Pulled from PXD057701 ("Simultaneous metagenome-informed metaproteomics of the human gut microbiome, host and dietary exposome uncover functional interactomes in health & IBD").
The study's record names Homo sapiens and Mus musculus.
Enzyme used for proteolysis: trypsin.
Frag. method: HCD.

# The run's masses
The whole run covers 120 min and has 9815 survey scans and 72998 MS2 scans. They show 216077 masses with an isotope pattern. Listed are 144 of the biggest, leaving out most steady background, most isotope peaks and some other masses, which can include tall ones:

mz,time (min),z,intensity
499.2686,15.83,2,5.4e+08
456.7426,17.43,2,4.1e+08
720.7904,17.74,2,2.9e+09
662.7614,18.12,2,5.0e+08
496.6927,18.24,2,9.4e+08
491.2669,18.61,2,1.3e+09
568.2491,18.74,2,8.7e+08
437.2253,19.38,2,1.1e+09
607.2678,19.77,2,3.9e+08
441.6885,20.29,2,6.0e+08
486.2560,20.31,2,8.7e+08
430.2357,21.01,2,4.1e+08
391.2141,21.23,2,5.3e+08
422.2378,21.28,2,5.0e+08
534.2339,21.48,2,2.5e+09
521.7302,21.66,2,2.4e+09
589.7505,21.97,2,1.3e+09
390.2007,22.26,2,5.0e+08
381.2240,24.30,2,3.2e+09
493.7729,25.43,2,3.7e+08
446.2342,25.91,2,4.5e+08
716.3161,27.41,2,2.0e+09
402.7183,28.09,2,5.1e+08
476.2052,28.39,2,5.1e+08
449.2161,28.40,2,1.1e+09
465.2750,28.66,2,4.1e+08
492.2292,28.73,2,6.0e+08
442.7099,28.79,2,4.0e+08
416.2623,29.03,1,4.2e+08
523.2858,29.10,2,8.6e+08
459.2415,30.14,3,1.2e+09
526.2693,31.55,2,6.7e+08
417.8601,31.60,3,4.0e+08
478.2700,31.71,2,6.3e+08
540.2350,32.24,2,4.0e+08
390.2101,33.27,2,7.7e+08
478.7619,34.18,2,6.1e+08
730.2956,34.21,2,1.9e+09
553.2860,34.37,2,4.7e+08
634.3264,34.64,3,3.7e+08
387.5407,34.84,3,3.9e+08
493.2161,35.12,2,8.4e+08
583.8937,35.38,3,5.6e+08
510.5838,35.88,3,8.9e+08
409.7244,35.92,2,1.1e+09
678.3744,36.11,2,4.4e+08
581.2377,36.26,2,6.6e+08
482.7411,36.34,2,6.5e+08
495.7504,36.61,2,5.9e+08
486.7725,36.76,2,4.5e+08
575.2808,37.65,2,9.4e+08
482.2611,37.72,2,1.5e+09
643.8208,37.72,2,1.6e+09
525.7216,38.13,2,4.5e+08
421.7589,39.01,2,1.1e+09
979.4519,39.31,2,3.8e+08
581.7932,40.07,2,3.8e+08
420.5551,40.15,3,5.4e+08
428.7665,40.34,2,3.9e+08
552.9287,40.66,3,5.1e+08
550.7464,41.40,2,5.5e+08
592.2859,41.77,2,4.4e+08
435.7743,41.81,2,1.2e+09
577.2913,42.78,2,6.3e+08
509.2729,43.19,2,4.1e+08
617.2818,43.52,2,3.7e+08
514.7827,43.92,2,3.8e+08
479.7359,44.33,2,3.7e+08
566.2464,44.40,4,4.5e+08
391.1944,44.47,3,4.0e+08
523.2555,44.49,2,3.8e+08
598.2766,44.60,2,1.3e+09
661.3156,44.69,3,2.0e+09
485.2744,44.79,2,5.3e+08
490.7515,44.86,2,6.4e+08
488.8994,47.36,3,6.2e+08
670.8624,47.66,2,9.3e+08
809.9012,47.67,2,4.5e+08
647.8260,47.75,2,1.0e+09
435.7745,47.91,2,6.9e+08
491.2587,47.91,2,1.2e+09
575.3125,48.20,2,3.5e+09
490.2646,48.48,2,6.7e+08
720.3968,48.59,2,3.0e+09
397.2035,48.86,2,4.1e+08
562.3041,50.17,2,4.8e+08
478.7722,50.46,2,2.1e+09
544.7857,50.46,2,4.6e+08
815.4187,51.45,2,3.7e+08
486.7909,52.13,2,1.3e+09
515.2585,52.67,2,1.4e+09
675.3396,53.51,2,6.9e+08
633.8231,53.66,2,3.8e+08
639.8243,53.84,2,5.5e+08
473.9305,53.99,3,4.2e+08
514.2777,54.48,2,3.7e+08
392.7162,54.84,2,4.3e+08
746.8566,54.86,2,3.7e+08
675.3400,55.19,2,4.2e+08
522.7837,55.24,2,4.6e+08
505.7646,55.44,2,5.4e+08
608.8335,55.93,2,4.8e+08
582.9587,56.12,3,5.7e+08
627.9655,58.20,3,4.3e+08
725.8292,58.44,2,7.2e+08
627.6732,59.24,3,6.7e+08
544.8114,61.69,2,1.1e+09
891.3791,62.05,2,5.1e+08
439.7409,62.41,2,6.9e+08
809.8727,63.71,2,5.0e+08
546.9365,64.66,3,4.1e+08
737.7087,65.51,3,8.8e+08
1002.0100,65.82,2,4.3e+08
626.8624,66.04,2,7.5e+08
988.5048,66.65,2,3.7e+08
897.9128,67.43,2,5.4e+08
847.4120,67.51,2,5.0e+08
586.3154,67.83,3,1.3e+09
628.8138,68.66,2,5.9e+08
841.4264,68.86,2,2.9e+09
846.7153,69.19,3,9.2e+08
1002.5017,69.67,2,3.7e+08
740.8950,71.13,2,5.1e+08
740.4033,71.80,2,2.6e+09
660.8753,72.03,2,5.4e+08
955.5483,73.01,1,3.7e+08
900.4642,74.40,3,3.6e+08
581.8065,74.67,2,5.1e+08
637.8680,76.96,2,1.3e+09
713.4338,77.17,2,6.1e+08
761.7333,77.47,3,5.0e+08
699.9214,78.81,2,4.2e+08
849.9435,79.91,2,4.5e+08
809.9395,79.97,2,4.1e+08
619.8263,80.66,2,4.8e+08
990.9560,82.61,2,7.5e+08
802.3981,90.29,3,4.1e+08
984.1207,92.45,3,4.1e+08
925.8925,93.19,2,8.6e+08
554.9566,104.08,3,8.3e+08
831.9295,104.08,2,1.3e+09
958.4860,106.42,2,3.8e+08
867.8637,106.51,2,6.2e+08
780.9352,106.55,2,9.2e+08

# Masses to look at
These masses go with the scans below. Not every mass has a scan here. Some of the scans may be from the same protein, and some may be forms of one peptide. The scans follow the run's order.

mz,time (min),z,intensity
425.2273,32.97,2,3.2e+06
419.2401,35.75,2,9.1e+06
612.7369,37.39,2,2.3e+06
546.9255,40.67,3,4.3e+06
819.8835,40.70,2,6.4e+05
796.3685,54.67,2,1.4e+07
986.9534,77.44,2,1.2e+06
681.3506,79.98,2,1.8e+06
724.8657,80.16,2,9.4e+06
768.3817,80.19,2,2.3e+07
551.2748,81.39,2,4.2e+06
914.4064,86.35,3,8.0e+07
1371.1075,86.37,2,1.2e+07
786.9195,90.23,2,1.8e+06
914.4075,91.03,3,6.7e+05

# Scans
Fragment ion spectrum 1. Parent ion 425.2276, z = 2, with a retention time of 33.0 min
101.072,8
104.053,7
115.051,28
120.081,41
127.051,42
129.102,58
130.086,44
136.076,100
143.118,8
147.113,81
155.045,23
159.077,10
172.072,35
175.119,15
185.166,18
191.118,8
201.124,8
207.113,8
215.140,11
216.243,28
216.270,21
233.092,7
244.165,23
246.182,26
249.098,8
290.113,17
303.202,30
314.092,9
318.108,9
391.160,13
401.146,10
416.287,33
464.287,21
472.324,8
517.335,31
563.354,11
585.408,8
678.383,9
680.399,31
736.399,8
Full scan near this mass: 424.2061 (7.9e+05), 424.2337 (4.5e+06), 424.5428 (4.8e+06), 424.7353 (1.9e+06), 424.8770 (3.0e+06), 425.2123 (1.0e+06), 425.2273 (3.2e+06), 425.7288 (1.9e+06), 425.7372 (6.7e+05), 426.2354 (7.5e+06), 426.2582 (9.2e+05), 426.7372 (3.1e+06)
Plausible peptides:
- GGGDVAFVK | high
Protein: Serotransferrin (Tf, Q921I1, Mus musculus)
Peak assignments:
101.072,8 ?
104.053,7 ?
115.051,28 b2
120.081,41 imm F
127.051,42 ?
129.102,58 y1-H2O
130.086,44 y1-NH3
136.076,100 ?
143.118,8 ?
147.113,81 y1
155.045,23 ?
159.077,10 ?
172.072,35 b3
175.119,15 ?
185.166,18 ?
191.118,8 ?
201.124,8 ?
207.113,8 ?
215.140,11 ?
216.243,28 ?
216.270,21 ?
233.092,7 ?
244.165,23 ?
246.182,26 y2
249.098,8 ?
290.113,17 ?
303.202,30 ?
314.092,9 ?
318.108,9 ?
391.160,13 ?
401.146,10 ?
416.287,33 ?
464.287,21 y4
472.324,8 ?
517.335,31 ?
563.354,11 y5
585.408,8 ?
678.383,9 y6
680.399,31 ?
736.399,8 ?

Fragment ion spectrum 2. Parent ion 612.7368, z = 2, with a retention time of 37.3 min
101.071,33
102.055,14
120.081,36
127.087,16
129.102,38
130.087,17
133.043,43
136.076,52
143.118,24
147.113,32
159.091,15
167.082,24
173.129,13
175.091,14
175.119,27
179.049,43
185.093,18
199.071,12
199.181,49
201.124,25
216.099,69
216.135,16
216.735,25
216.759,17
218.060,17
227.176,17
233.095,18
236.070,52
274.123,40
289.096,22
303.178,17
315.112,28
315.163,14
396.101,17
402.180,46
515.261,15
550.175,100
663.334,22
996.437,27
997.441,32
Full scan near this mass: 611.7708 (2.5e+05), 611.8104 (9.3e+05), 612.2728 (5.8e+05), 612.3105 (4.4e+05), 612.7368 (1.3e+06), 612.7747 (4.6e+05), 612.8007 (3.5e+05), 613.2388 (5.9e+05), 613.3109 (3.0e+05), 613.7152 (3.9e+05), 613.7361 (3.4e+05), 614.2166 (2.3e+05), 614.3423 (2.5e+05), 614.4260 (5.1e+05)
Plausible peptides:
- LC[Carbamidomethyl]QLC[Carbamidomethyl]PGC[Carbamidomethyl]GC[Carbamidomethyl] | high
Protein: Serotransferrin (Tf, Q921I1, Mus musculus)
Peak assignments:
101.071,33 imm Q
102.055,14 ?
120.081,36 ?
127.087,16 ?
129.102,38 ?
130.087,17 ?
133.043,43 imm C(cam)
136.076,52 ?
143.118,24 ?
147.113,32 ?
159.091,15 ?
167.082,24 ?
173.129,13 ?
175.091,14 ?
175.119,27 ?
179.049,43 y1
185.093,18 ?
199.071,12 ?
199.181,49 ?
201.124,25 ?
216.099,69 ?
216.135,16 ?
216.735,25 ?
216.759,17 ?
218.060,17 y2-H2O
227.176,17 ?
233.095,18 ?
236.070,52 y2
274.123,40 b2
289.096,22 ?
303.178,17 ?
315.112,28 C[Carbamidomethyl]PG internal
315.163,14 ?
396.101,17 y3
402.180,46 b3
515.261,15 b4
550.175,100 y5
663.334,22 ?
996.437,27 ?
997.441,32 ?

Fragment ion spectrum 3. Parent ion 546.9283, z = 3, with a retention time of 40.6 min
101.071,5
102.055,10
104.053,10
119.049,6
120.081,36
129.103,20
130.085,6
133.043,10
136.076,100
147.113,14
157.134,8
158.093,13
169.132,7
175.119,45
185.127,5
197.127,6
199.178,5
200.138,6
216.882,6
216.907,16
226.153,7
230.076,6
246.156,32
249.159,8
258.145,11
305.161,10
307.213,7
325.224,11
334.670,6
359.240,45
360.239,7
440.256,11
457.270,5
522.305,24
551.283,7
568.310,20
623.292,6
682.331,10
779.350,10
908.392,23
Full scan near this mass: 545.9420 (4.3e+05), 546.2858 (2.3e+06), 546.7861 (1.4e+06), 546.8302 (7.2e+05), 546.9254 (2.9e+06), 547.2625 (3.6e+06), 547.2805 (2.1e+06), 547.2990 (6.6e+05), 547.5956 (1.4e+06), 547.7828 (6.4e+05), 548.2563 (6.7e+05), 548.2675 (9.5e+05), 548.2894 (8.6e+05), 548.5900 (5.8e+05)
Plausible peptides:
- KPVDQYED[Dehydrated]C[Carbamidomethyl]YLAR | fairly high
Protein: Serotransferrin (Tf, Q921I1, Mus musculus)
Peak assignments:
101.071,5 imm Q
102.055,10 imm E
104.053,10 ?
119.049,6 ?
120.081,36 ?
129.103,20 ?
130.085,6 ?
133.043,10 imm C(cam)
136.076,100 imm Y
147.113,14 ?
157.134,8 LA-CO internal
158.093,13 y1-NH3
169.132,7 PV-CO internal
175.119,45 y1
185.127,5 LA internal
197.127,6 PV internal
199.178,5 ?
200.138,6 ?
216.882,6 ?
216.907,16 ?
226.153,7 b2
230.076,6 ?
246.156,32 y2
249.159,8 ?
258.145,11 ?
305.161,10 ?
307.213,7 b3-H2O
325.224,11 b3
334.670,6 ?
359.240,45 y3
360.239,7 ?
440.256,11 b4
457.270,5 ?
522.305,24 y4
551.283,7 b5-NH3
568.310,20 b5
623.292,6 ?
682.331,10 y5
779.350,10 y6
908.392,23 y7

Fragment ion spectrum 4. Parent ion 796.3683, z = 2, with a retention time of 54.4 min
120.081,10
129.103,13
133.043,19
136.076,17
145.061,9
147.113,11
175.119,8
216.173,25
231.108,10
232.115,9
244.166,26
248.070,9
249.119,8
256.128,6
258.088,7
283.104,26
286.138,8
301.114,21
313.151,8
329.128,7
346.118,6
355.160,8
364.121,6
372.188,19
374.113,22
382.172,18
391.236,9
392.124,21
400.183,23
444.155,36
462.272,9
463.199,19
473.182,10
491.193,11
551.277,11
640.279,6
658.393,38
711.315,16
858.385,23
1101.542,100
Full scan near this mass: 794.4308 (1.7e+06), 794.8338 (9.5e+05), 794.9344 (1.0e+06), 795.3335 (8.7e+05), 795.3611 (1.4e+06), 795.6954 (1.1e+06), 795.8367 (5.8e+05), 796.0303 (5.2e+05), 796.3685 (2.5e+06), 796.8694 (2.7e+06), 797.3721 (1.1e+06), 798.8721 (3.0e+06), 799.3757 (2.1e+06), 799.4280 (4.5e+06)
Plausible peptides:
- SGSC[Carbamidomethyl]VPC[Carbamidomethyl]ADPVAFPK | high
Protein: Serotransferrin (Tf, Q921I1, Mus musculus)
Peak assignments:
120.081,10 imm F
129.103,13 y1-H2O
133.043,19 imm C(cam)
136.076,17 ?
145.061,9 b2
147.113,11 y1
175.119,8 ?
216.173,25 ?
231.108,10 ?
232.115,9 ?
244.166,26 y2
248.070,9 SC[Carbamidomethyl] internal
249.119,8 ?
256.128,6 ?
258.088,7 ?
283.104,26 ?
286.138,8 ?
301.114,21 ?
313.151,8 ?
329.128,7 PC[Carbamidomethyl]A internal
346.118,6 ?
355.160,8 ?
364.121,6 ?
372.188,19 ?
374.113,22 b4-H2O
382.172,18 ?
391.236,9 y3
392.124,21 b4
400.183,23 ?
444.155,36 PC[Carbamidomethyl]AD internal
462.272,9 y4
463.199,19 a5
473.182,10 b5-H2O
491.193,11 b5
551.277,11 y10 2+
640.279,6 PC[Carbamidomethyl]ADPV internal
658.393,38 y6
711.315,16 ?
858.385,23 ?
1101.542,100 y10

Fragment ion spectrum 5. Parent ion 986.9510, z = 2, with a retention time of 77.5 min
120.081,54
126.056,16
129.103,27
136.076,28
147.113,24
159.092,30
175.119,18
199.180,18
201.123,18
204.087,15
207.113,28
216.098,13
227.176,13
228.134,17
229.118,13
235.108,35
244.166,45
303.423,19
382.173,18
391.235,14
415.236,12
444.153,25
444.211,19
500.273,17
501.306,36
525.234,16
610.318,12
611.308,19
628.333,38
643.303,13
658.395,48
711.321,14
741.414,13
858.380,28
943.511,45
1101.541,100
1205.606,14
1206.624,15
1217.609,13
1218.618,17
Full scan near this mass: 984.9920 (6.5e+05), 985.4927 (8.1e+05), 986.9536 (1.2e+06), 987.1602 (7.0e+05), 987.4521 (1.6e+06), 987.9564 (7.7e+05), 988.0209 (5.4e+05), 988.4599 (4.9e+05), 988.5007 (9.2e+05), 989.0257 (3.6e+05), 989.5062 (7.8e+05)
Compared with scan 4, this peptide measures about 381.17 Da heavier. Shared peaks include scan 4's y1, y2, y3, y6 and y10.
Plausible peptides:
- SFFSGSC[Carbamidomethyl]VPC[Carbamidomethyl]ADPVAFPK | fairly high
Protein: Serotransferrin (Tf, Q921I1, Mus musculus)
Peak assignments:
120.081,54 imm F
126.056,16 ?
129.103,27 y1-H2O
136.076,28 ?
147.113,24 y1
159.092,30 ?
175.119,18 ?
199.180,18 ?
201.123,18 ?
204.087,15 ?
207.113,28 a2
216.098,13 ?
227.176,13 ?
228.134,17 ?
229.118,13 ?
235.108,35 b2
244.166,45 y2
303.423,19 ?
382.173,18 b3
391.235,14 y3
415.236,12 PVAF internal
444.153,25 PC[Carbamidomethyl]AD internal
444.211,19 ?
500.273,17 ?
501.306,36 ?
525.234,16 ?
610.318,12 ?
611.308,19 ?
628.333,38 ?
643.303,13 ?
658.395,48 y6
711.321,14 ?
741.414,13 ?
858.380,28 ?
943.511,45 ?
1101.541,100 y10
1205.606,14 ?
1206.624,15 ?
1217.609,13 ?
1218.618,17 ?

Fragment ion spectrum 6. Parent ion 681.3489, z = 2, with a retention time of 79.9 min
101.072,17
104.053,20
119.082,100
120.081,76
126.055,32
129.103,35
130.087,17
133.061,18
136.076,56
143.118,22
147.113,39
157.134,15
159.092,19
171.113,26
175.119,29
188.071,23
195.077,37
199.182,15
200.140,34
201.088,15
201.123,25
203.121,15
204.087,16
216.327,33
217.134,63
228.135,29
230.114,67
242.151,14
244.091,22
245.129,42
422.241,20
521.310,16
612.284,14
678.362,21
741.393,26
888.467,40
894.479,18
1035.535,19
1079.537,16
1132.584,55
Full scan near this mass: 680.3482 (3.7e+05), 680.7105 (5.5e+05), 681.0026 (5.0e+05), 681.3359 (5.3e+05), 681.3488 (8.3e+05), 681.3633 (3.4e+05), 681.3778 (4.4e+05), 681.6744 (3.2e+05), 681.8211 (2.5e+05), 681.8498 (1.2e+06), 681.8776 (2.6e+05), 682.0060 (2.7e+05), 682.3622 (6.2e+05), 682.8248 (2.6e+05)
Plausible peptides:
- TQPFFGYVGAFK | high
Protein: Serotransferrin (Tf, Q921I1, Mus musculus)
Peak assignments:
101.072,17 imm Q
104.053,20 ?
119.082,100 ?
120.081,76 imm F
126.055,32 ?
129.103,35 y1-H2O
130.087,17 y1-NH3
133.061,18 ?
136.076,56 imm Y
143.118,22 ?
147.113,39 y1
157.134,15 ?
159.092,19 ?
171.113,26 ?
175.119,29 ?
188.071,23 ?
195.077,37 ?
199.182,15 ?
200.140,34 ?
201.088,15 ?
201.123,25 ?
203.121,15 ?
204.087,16 ?
216.327,33 ?
217.134,63 ?
228.135,29 VGA internal
230.114,67 b2
242.151,14 ?
244.091,22 ?
245.129,42 ?
422.241,20 y4
521.310,16 y5
612.284,14 PFFGY internal
678.362,21 ?
741.393,26 y7
888.467,40 y8
894.479,18 ?
1035.535,19 y9
1079.537,16 ?
1132.584,55 y10

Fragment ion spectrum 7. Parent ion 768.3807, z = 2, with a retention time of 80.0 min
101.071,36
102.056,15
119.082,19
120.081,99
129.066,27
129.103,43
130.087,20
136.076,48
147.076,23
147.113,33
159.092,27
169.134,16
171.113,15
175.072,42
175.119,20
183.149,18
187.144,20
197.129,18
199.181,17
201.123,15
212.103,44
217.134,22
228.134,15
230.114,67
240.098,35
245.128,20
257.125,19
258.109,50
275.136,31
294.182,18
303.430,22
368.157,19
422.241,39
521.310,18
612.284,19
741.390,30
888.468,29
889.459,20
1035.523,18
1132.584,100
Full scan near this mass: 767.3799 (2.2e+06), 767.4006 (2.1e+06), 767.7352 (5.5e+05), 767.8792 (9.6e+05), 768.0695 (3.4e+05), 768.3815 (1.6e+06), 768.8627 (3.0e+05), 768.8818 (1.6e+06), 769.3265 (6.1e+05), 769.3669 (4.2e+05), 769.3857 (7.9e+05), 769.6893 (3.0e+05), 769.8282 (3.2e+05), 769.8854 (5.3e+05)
Relative to scan 6, the neutral mass is about 174.06 Da heavier. Recurring here: scan 6's y1, y4, y5, y7, y8, y9 and y10.
Plausible peptides:
- SSTQPFFGYVGAFK | high
Protein: Serotransferrin (Tf, Q921I1, Mus musculus)
Peak assignments:
101.071,36 imm Q
102.056,15 ?
119.082,19 ?
120.081,99 imm F
129.066,27 GA internal
129.103,43 y1-H2O
130.087,20 y1-NH3
136.076,48 imm Y
147.076,23 a2
147.113,33 y1
159.092,27 ?
169.134,16 ?
171.113,15 ?
175.072,42 b2
175.119,20 ?
183.149,18 ?
187.144,20 ?
197.129,18 ?
199.181,17 ?
201.123,15 ?
212.103,44 TQ-H2O internal
217.134,22 PF-CO internal
228.134,15 VGA internal
230.114,67 TQ internal
240.098,35 ?
245.128,20 PF internal
257.125,19 ?
258.109,50 b3-H2O
275.136,31 ?
294.182,18 y2
303.430,22 ?
368.157,19 ?
422.241,39 y4
521.310,18 y5
612.284,19 PFFGY internal
741.390,30 y7
888.468,29 y8
889.459,20 ?
1035.523,18 y9
1132.584,100 y10

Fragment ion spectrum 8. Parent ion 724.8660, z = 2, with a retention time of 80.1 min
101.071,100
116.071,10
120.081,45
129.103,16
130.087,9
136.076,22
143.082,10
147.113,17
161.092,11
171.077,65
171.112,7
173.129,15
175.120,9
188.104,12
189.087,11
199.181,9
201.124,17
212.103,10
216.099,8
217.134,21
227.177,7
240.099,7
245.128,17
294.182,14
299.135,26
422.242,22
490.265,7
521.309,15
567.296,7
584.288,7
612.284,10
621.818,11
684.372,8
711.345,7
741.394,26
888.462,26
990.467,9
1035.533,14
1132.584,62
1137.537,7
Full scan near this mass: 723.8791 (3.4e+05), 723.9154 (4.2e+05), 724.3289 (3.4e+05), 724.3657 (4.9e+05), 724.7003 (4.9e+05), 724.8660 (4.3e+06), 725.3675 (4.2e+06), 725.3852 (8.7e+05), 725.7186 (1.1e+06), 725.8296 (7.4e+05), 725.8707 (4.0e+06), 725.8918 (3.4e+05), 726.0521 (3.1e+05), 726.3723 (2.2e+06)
Compared with scan 7, the neutral mass is about 87.03 Da lighter. The two peak together, so the shorter may have broken off the longer in the ion source. Shared peaks include that scan's y1, y2, y4, y5, y7, y8, y9 and y10.
Plausible peptides:
- STQPFFGYVGAFK | high
Protein: Serotransferrin (Tf, Q921I1, Mus musculus)
Peak assignments:
101.071,100 imm Q
116.071,10 ?
120.081,45 imm F
129.103,16 y1-H2O
130.087,9 y1-NH3
136.076,22 imm Y
143.082,10 ?
147.113,17 y1
161.092,11 a2
171.077,65 b2-H2O
171.112,7 ?
173.129,15 ?
175.120,9 ?
188.104,12 ?
189.087,11 b2
199.181,9 ?
201.124,17 ?
212.103,10 ?
216.099,8 ?
217.134,21 PF-CO internal
227.177,7 ?
240.099,7 ?
245.128,17 PF internal
294.182,14 y2
299.135,26 b3-H2O
422.242,22 y4
490.265,7 ?
521.309,15 y5
567.296,7 ?
584.288,7 ?
612.284,10 PFFGY internal
621.818,11 ?
684.372,8 y6
711.345,7 ?
741.394,26 y7
888.462,26 y8
990.467,9 ?
1035.533,14 y9
1132.584,62 y10
1137.537,7 b11-H2O

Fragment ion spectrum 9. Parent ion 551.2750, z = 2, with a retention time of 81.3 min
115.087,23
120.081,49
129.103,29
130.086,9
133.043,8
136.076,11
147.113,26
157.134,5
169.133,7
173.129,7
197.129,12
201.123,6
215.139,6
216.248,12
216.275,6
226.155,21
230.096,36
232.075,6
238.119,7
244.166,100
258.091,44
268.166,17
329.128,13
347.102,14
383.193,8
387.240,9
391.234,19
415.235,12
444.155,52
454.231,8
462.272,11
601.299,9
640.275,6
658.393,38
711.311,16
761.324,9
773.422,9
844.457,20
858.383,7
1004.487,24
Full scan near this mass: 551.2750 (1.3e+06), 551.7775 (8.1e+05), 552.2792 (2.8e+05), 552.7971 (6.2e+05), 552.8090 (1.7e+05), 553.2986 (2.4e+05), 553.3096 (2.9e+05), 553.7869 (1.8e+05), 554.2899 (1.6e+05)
Against scan 4, this peptide measures about 490.19 Da lighter. Shared peaks include that scan's y1, y2, y3, y4 and y6.
Plausible peptides:
- PC[Carbamidomethyl]ADPVAFPK | high
Protein: Serotransferrin (Tf, Q921I1, Mus musculus)
Peak assignments:
115.087,23 ?
120.081,49 imm F
129.103,29 y1-H2O
130.086,9 y1-NH3
133.043,8 imm C(cam)
136.076,11 ?
147.113,26 y1
157.134,5 ?
169.133,7 PV-CO internal
173.129,7 ?
197.129,12 PV internal
201.123,6 ?
215.139,6 ?
216.248,12 ?
216.275,6 ?
226.155,21 y2-H2O
230.096,36 a2
232.075,6 C[Carbamidomethyl]A internal
238.119,7 ?
244.166,100 y2
258.091,44 b2
268.166,17 PVA internal
329.128,13 b3
347.102,14 C[Carbamidomethyl]AD internal
383.193,8 ADPV internal
387.240,9 ?
391.234,19 y3
415.235,12 PVAF internal
444.155,52 b4
454.231,8 ?
462.272,11 y4
601.299,9 ?
640.275,6 b6
658.393,38 y6
711.311,16 b7
761.324,9 ?
773.422,9 y7
844.457,20 y8
858.383,7 b8
1004.487,24 y9

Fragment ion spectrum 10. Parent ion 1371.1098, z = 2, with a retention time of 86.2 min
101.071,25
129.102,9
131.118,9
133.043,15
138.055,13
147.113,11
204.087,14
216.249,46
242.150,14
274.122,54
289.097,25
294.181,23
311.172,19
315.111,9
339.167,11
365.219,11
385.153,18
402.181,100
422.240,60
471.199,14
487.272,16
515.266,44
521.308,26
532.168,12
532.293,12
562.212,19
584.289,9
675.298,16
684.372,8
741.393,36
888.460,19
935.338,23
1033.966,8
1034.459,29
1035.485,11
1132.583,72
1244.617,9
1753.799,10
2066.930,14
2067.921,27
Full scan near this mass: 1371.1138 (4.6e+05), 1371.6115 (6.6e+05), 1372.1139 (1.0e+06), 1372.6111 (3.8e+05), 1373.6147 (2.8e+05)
Against scan 7, the neutral mass is about 1205.46 Da heavier. Shared peaks include scan 7's y1, y2, y4, y5, y7, y8 and y10.
Plausible peptides:
- LC[Carbamidomethyl]QLC[Carbamidomethyl]PGC[Carbamidomethyl]GC[Carbamidomethyl]SSTQPFFGYVGAFK | high
Protein: Serotransferrin (Tf, Q921I1, Mus musculus)
Peak assignments:
101.071,25 imm Q
129.102,9 y1-H2O
131.118,9 ?
133.043,15 imm C(cam)
138.055,13 ?
147.113,11 y1
204.087,14 ?
216.249,46 ?
242.150,14 QL internal
274.122,54 b2
289.097,25 C[Carbamidomethyl]Q internal
294.181,23 y2
311.172,19 ?
315.111,9 C[Carbamidomethyl]PG internal
339.167,11 ?
365.219,11 y3
385.153,18 b3-NH3
402.181,100 b3
422.240,60 y4
471.199,14 ?
487.272,16 a4
515.266,44 b4
521.308,26 y5
532.168,12 PGC[Carbamidomethyl]GC[Carbamidomethyl] internal
532.293,12 ?
562.212,19 C[Carbamidomethyl]QLC[Carbamidomethyl] internal
584.289,9 ?
675.298,16 b5
684.372,8 y6
741.393,36 y7
888.460,19 y8
935.338,23 ?
1033.966,8 y19 2+
1034.459,29 ?
1035.485,11 ?
1132.583,72 y10
1244.617,9 ?
1753.799,10 ?
2066.930,14 y19
2067.921,27 y19 isotope

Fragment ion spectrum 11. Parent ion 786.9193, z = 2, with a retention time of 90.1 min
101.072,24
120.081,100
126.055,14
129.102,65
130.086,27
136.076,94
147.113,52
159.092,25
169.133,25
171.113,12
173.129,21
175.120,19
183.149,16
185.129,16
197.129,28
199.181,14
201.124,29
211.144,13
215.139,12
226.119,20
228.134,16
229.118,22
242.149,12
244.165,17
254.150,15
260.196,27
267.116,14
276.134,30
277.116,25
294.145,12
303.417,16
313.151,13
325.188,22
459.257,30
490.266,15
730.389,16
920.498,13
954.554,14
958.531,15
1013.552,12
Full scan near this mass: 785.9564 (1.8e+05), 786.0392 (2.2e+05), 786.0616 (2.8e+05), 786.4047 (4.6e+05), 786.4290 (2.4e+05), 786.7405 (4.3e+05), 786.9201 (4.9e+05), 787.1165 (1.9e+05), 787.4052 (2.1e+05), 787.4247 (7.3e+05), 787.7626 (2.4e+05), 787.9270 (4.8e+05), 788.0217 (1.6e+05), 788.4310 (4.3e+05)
Plausible peptides:
- NN[Deamidated]GKEDLIWEILK | very low
Protein: Serotransferrin (Tf, Q921I1, Mus musculus), if the peptide is right
Peak assignments:
101.072,24 ?
120.081,100 ?
126.055,14 ?
129.102,65 y1-H2O
130.086,27 y1-NH3
136.076,94 ?
147.113,52 y1
159.092,25 imm W
169.133,25 ?
171.113,12 ?
173.129,21 ?
175.120,19 ?
183.149,16 ?
185.129,16 ?
197.129,28 ?
199.181,14 ?
201.124,29 ?
211.144,13 ?
215.139,12 ?
226.119,20 ?
228.134,16 ?
229.118,22 ?
242.149,12 ?
244.165,17 ?
254.150,15 ?
260.196,27 y2
267.116,14 ?
276.134,30 ?
277.116,25 ?
294.145,12 ?
303.417,16 ?
313.151,13 ?
325.188,22 ?
459.257,30 ?
490.266,15 ?
730.389,16 ?
920.498,13 ?
954.554,14 ?
958.531,15 ?
1013.552,12 ?

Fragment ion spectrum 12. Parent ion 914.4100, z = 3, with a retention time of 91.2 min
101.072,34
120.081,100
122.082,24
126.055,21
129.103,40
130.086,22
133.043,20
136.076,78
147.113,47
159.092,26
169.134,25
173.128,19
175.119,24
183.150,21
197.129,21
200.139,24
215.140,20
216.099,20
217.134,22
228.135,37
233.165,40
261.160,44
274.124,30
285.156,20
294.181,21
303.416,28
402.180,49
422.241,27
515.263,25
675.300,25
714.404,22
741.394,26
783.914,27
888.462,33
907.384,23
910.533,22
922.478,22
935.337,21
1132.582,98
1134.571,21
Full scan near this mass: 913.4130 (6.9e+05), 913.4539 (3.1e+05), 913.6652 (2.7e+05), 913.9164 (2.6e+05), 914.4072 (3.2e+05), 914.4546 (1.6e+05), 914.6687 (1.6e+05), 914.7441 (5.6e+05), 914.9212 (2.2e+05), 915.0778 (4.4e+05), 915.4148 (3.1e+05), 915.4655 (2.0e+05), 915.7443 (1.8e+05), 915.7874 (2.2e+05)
Same neutral mass as scan 10, at another charge, but 5 min later. Shared peaks include that scan's b4, b5, y1, y2, y4, y7, y8 and y10.
Plausible peptides:
- LC[Carbamidomethyl]QLC[Carbamidomethyl]PGC[Carbamidomethyl]GC[Carbamidomethyl]SSTQPFFGYVGAFK | fairly high
Protein: Serotransferrin (Tf, Q921I1, Mus musculus)
Peak assignments:
101.072,34 imm Q
120.081,100 imm F
122.082,24 ?
126.055,21 ?
129.103,40 y1-H2O
130.086,22 y1-NH3
133.043,20 imm C(cam)
136.076,78 imm Y
147.113,47 y1
159.092,26 ?
169.134,25 ?
173.128,19 ?
175.119,24 ?
183.150,21 ?
197.129,21 ?
200.139,24 ?
215.140,20 ?
216.099,20 ?
217.134,22 ?
228.135,37 VGA internal
233.165,40 ?
261.160,44 y5 2+
274.124,30 b2
285.156,20 ?
294.181,21 y2
303.416,28 ?
402.180,49 b3
422.241,27 y4
515.263,25 b4
675.300,25 b5
714.404,22 ?
741.394,26 y7
783.914,27 ?
888.462,33 y8
907.384,23 ?
910.533,22 ?
922.478,22 ?
935.337,21 ?
1132.582,98 y10
1134.571,21 ?

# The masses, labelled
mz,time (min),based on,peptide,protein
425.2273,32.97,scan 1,GGGDVAFVK,Tf
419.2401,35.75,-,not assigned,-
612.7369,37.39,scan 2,LC[Carbamidomethyl]QLC[Carbamidomethyl]PGC[Carbamidomethyl]GC[Carbamidomethyl],Tf
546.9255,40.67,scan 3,KPVDQYED[Dehydrated]C[Carbamidomethyl]YLAR,Tf
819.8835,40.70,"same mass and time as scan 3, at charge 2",KPVDQYED[Dehydrated]C[Carbamidomethyl]YLAR,Tf
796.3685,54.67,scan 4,SGSC[Carbamidomethyl]VPC[Carbamidomethyl]ADPVAFPK,Tf
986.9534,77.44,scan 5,SFFSGSC[Carbamidomethyl]VPC[Carbamidomethyl]ADPVAFPK,Tf
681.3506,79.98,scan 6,TQPFFGYVGAFK,Tf
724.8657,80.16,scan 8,STQPFFGYVGAFK,Tf
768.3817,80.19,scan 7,SSTQPFFGYVGAFK,Tf
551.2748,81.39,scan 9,PC[Carbamidomethyl]ADPVAFPK,Tf
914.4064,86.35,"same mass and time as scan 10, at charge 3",LC[Carbamidomethyl]QLC[Carbamidomethyl]PGC[Carbamidomethyl]GC[Carbamidomethyl]SSTQPFFGYVGAFK,Tf
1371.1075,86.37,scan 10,LC[Carbamidomethyl]QLC[Carbamidomethyl]PGC[Carbamidomethyl]GC[Carbamidomethyl]SSTQPFFGYVGAFK,Tf
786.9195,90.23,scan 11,NN[Deamidated]GKEDLIWEILK (only a guess),"Tf, if the peptide is right"
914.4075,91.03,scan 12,LC[Carbamidomethyl]QLC[Carbamidomethyl]PGC[Carbamidomethyl]GC[Carbamidomethyl]SSTQPFFGYVGAFK,Tf

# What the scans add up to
- Scans 1, 2, 3, 4, 5, 6, 7, 8, 9, 10 and 12: 10 peptides of Serotransferrin (Tf, Q921I1, Mus musculus). These scans cover residues 171-212, 217-225 and 252-264 of its 697 residues. Scan 11 may belong here too.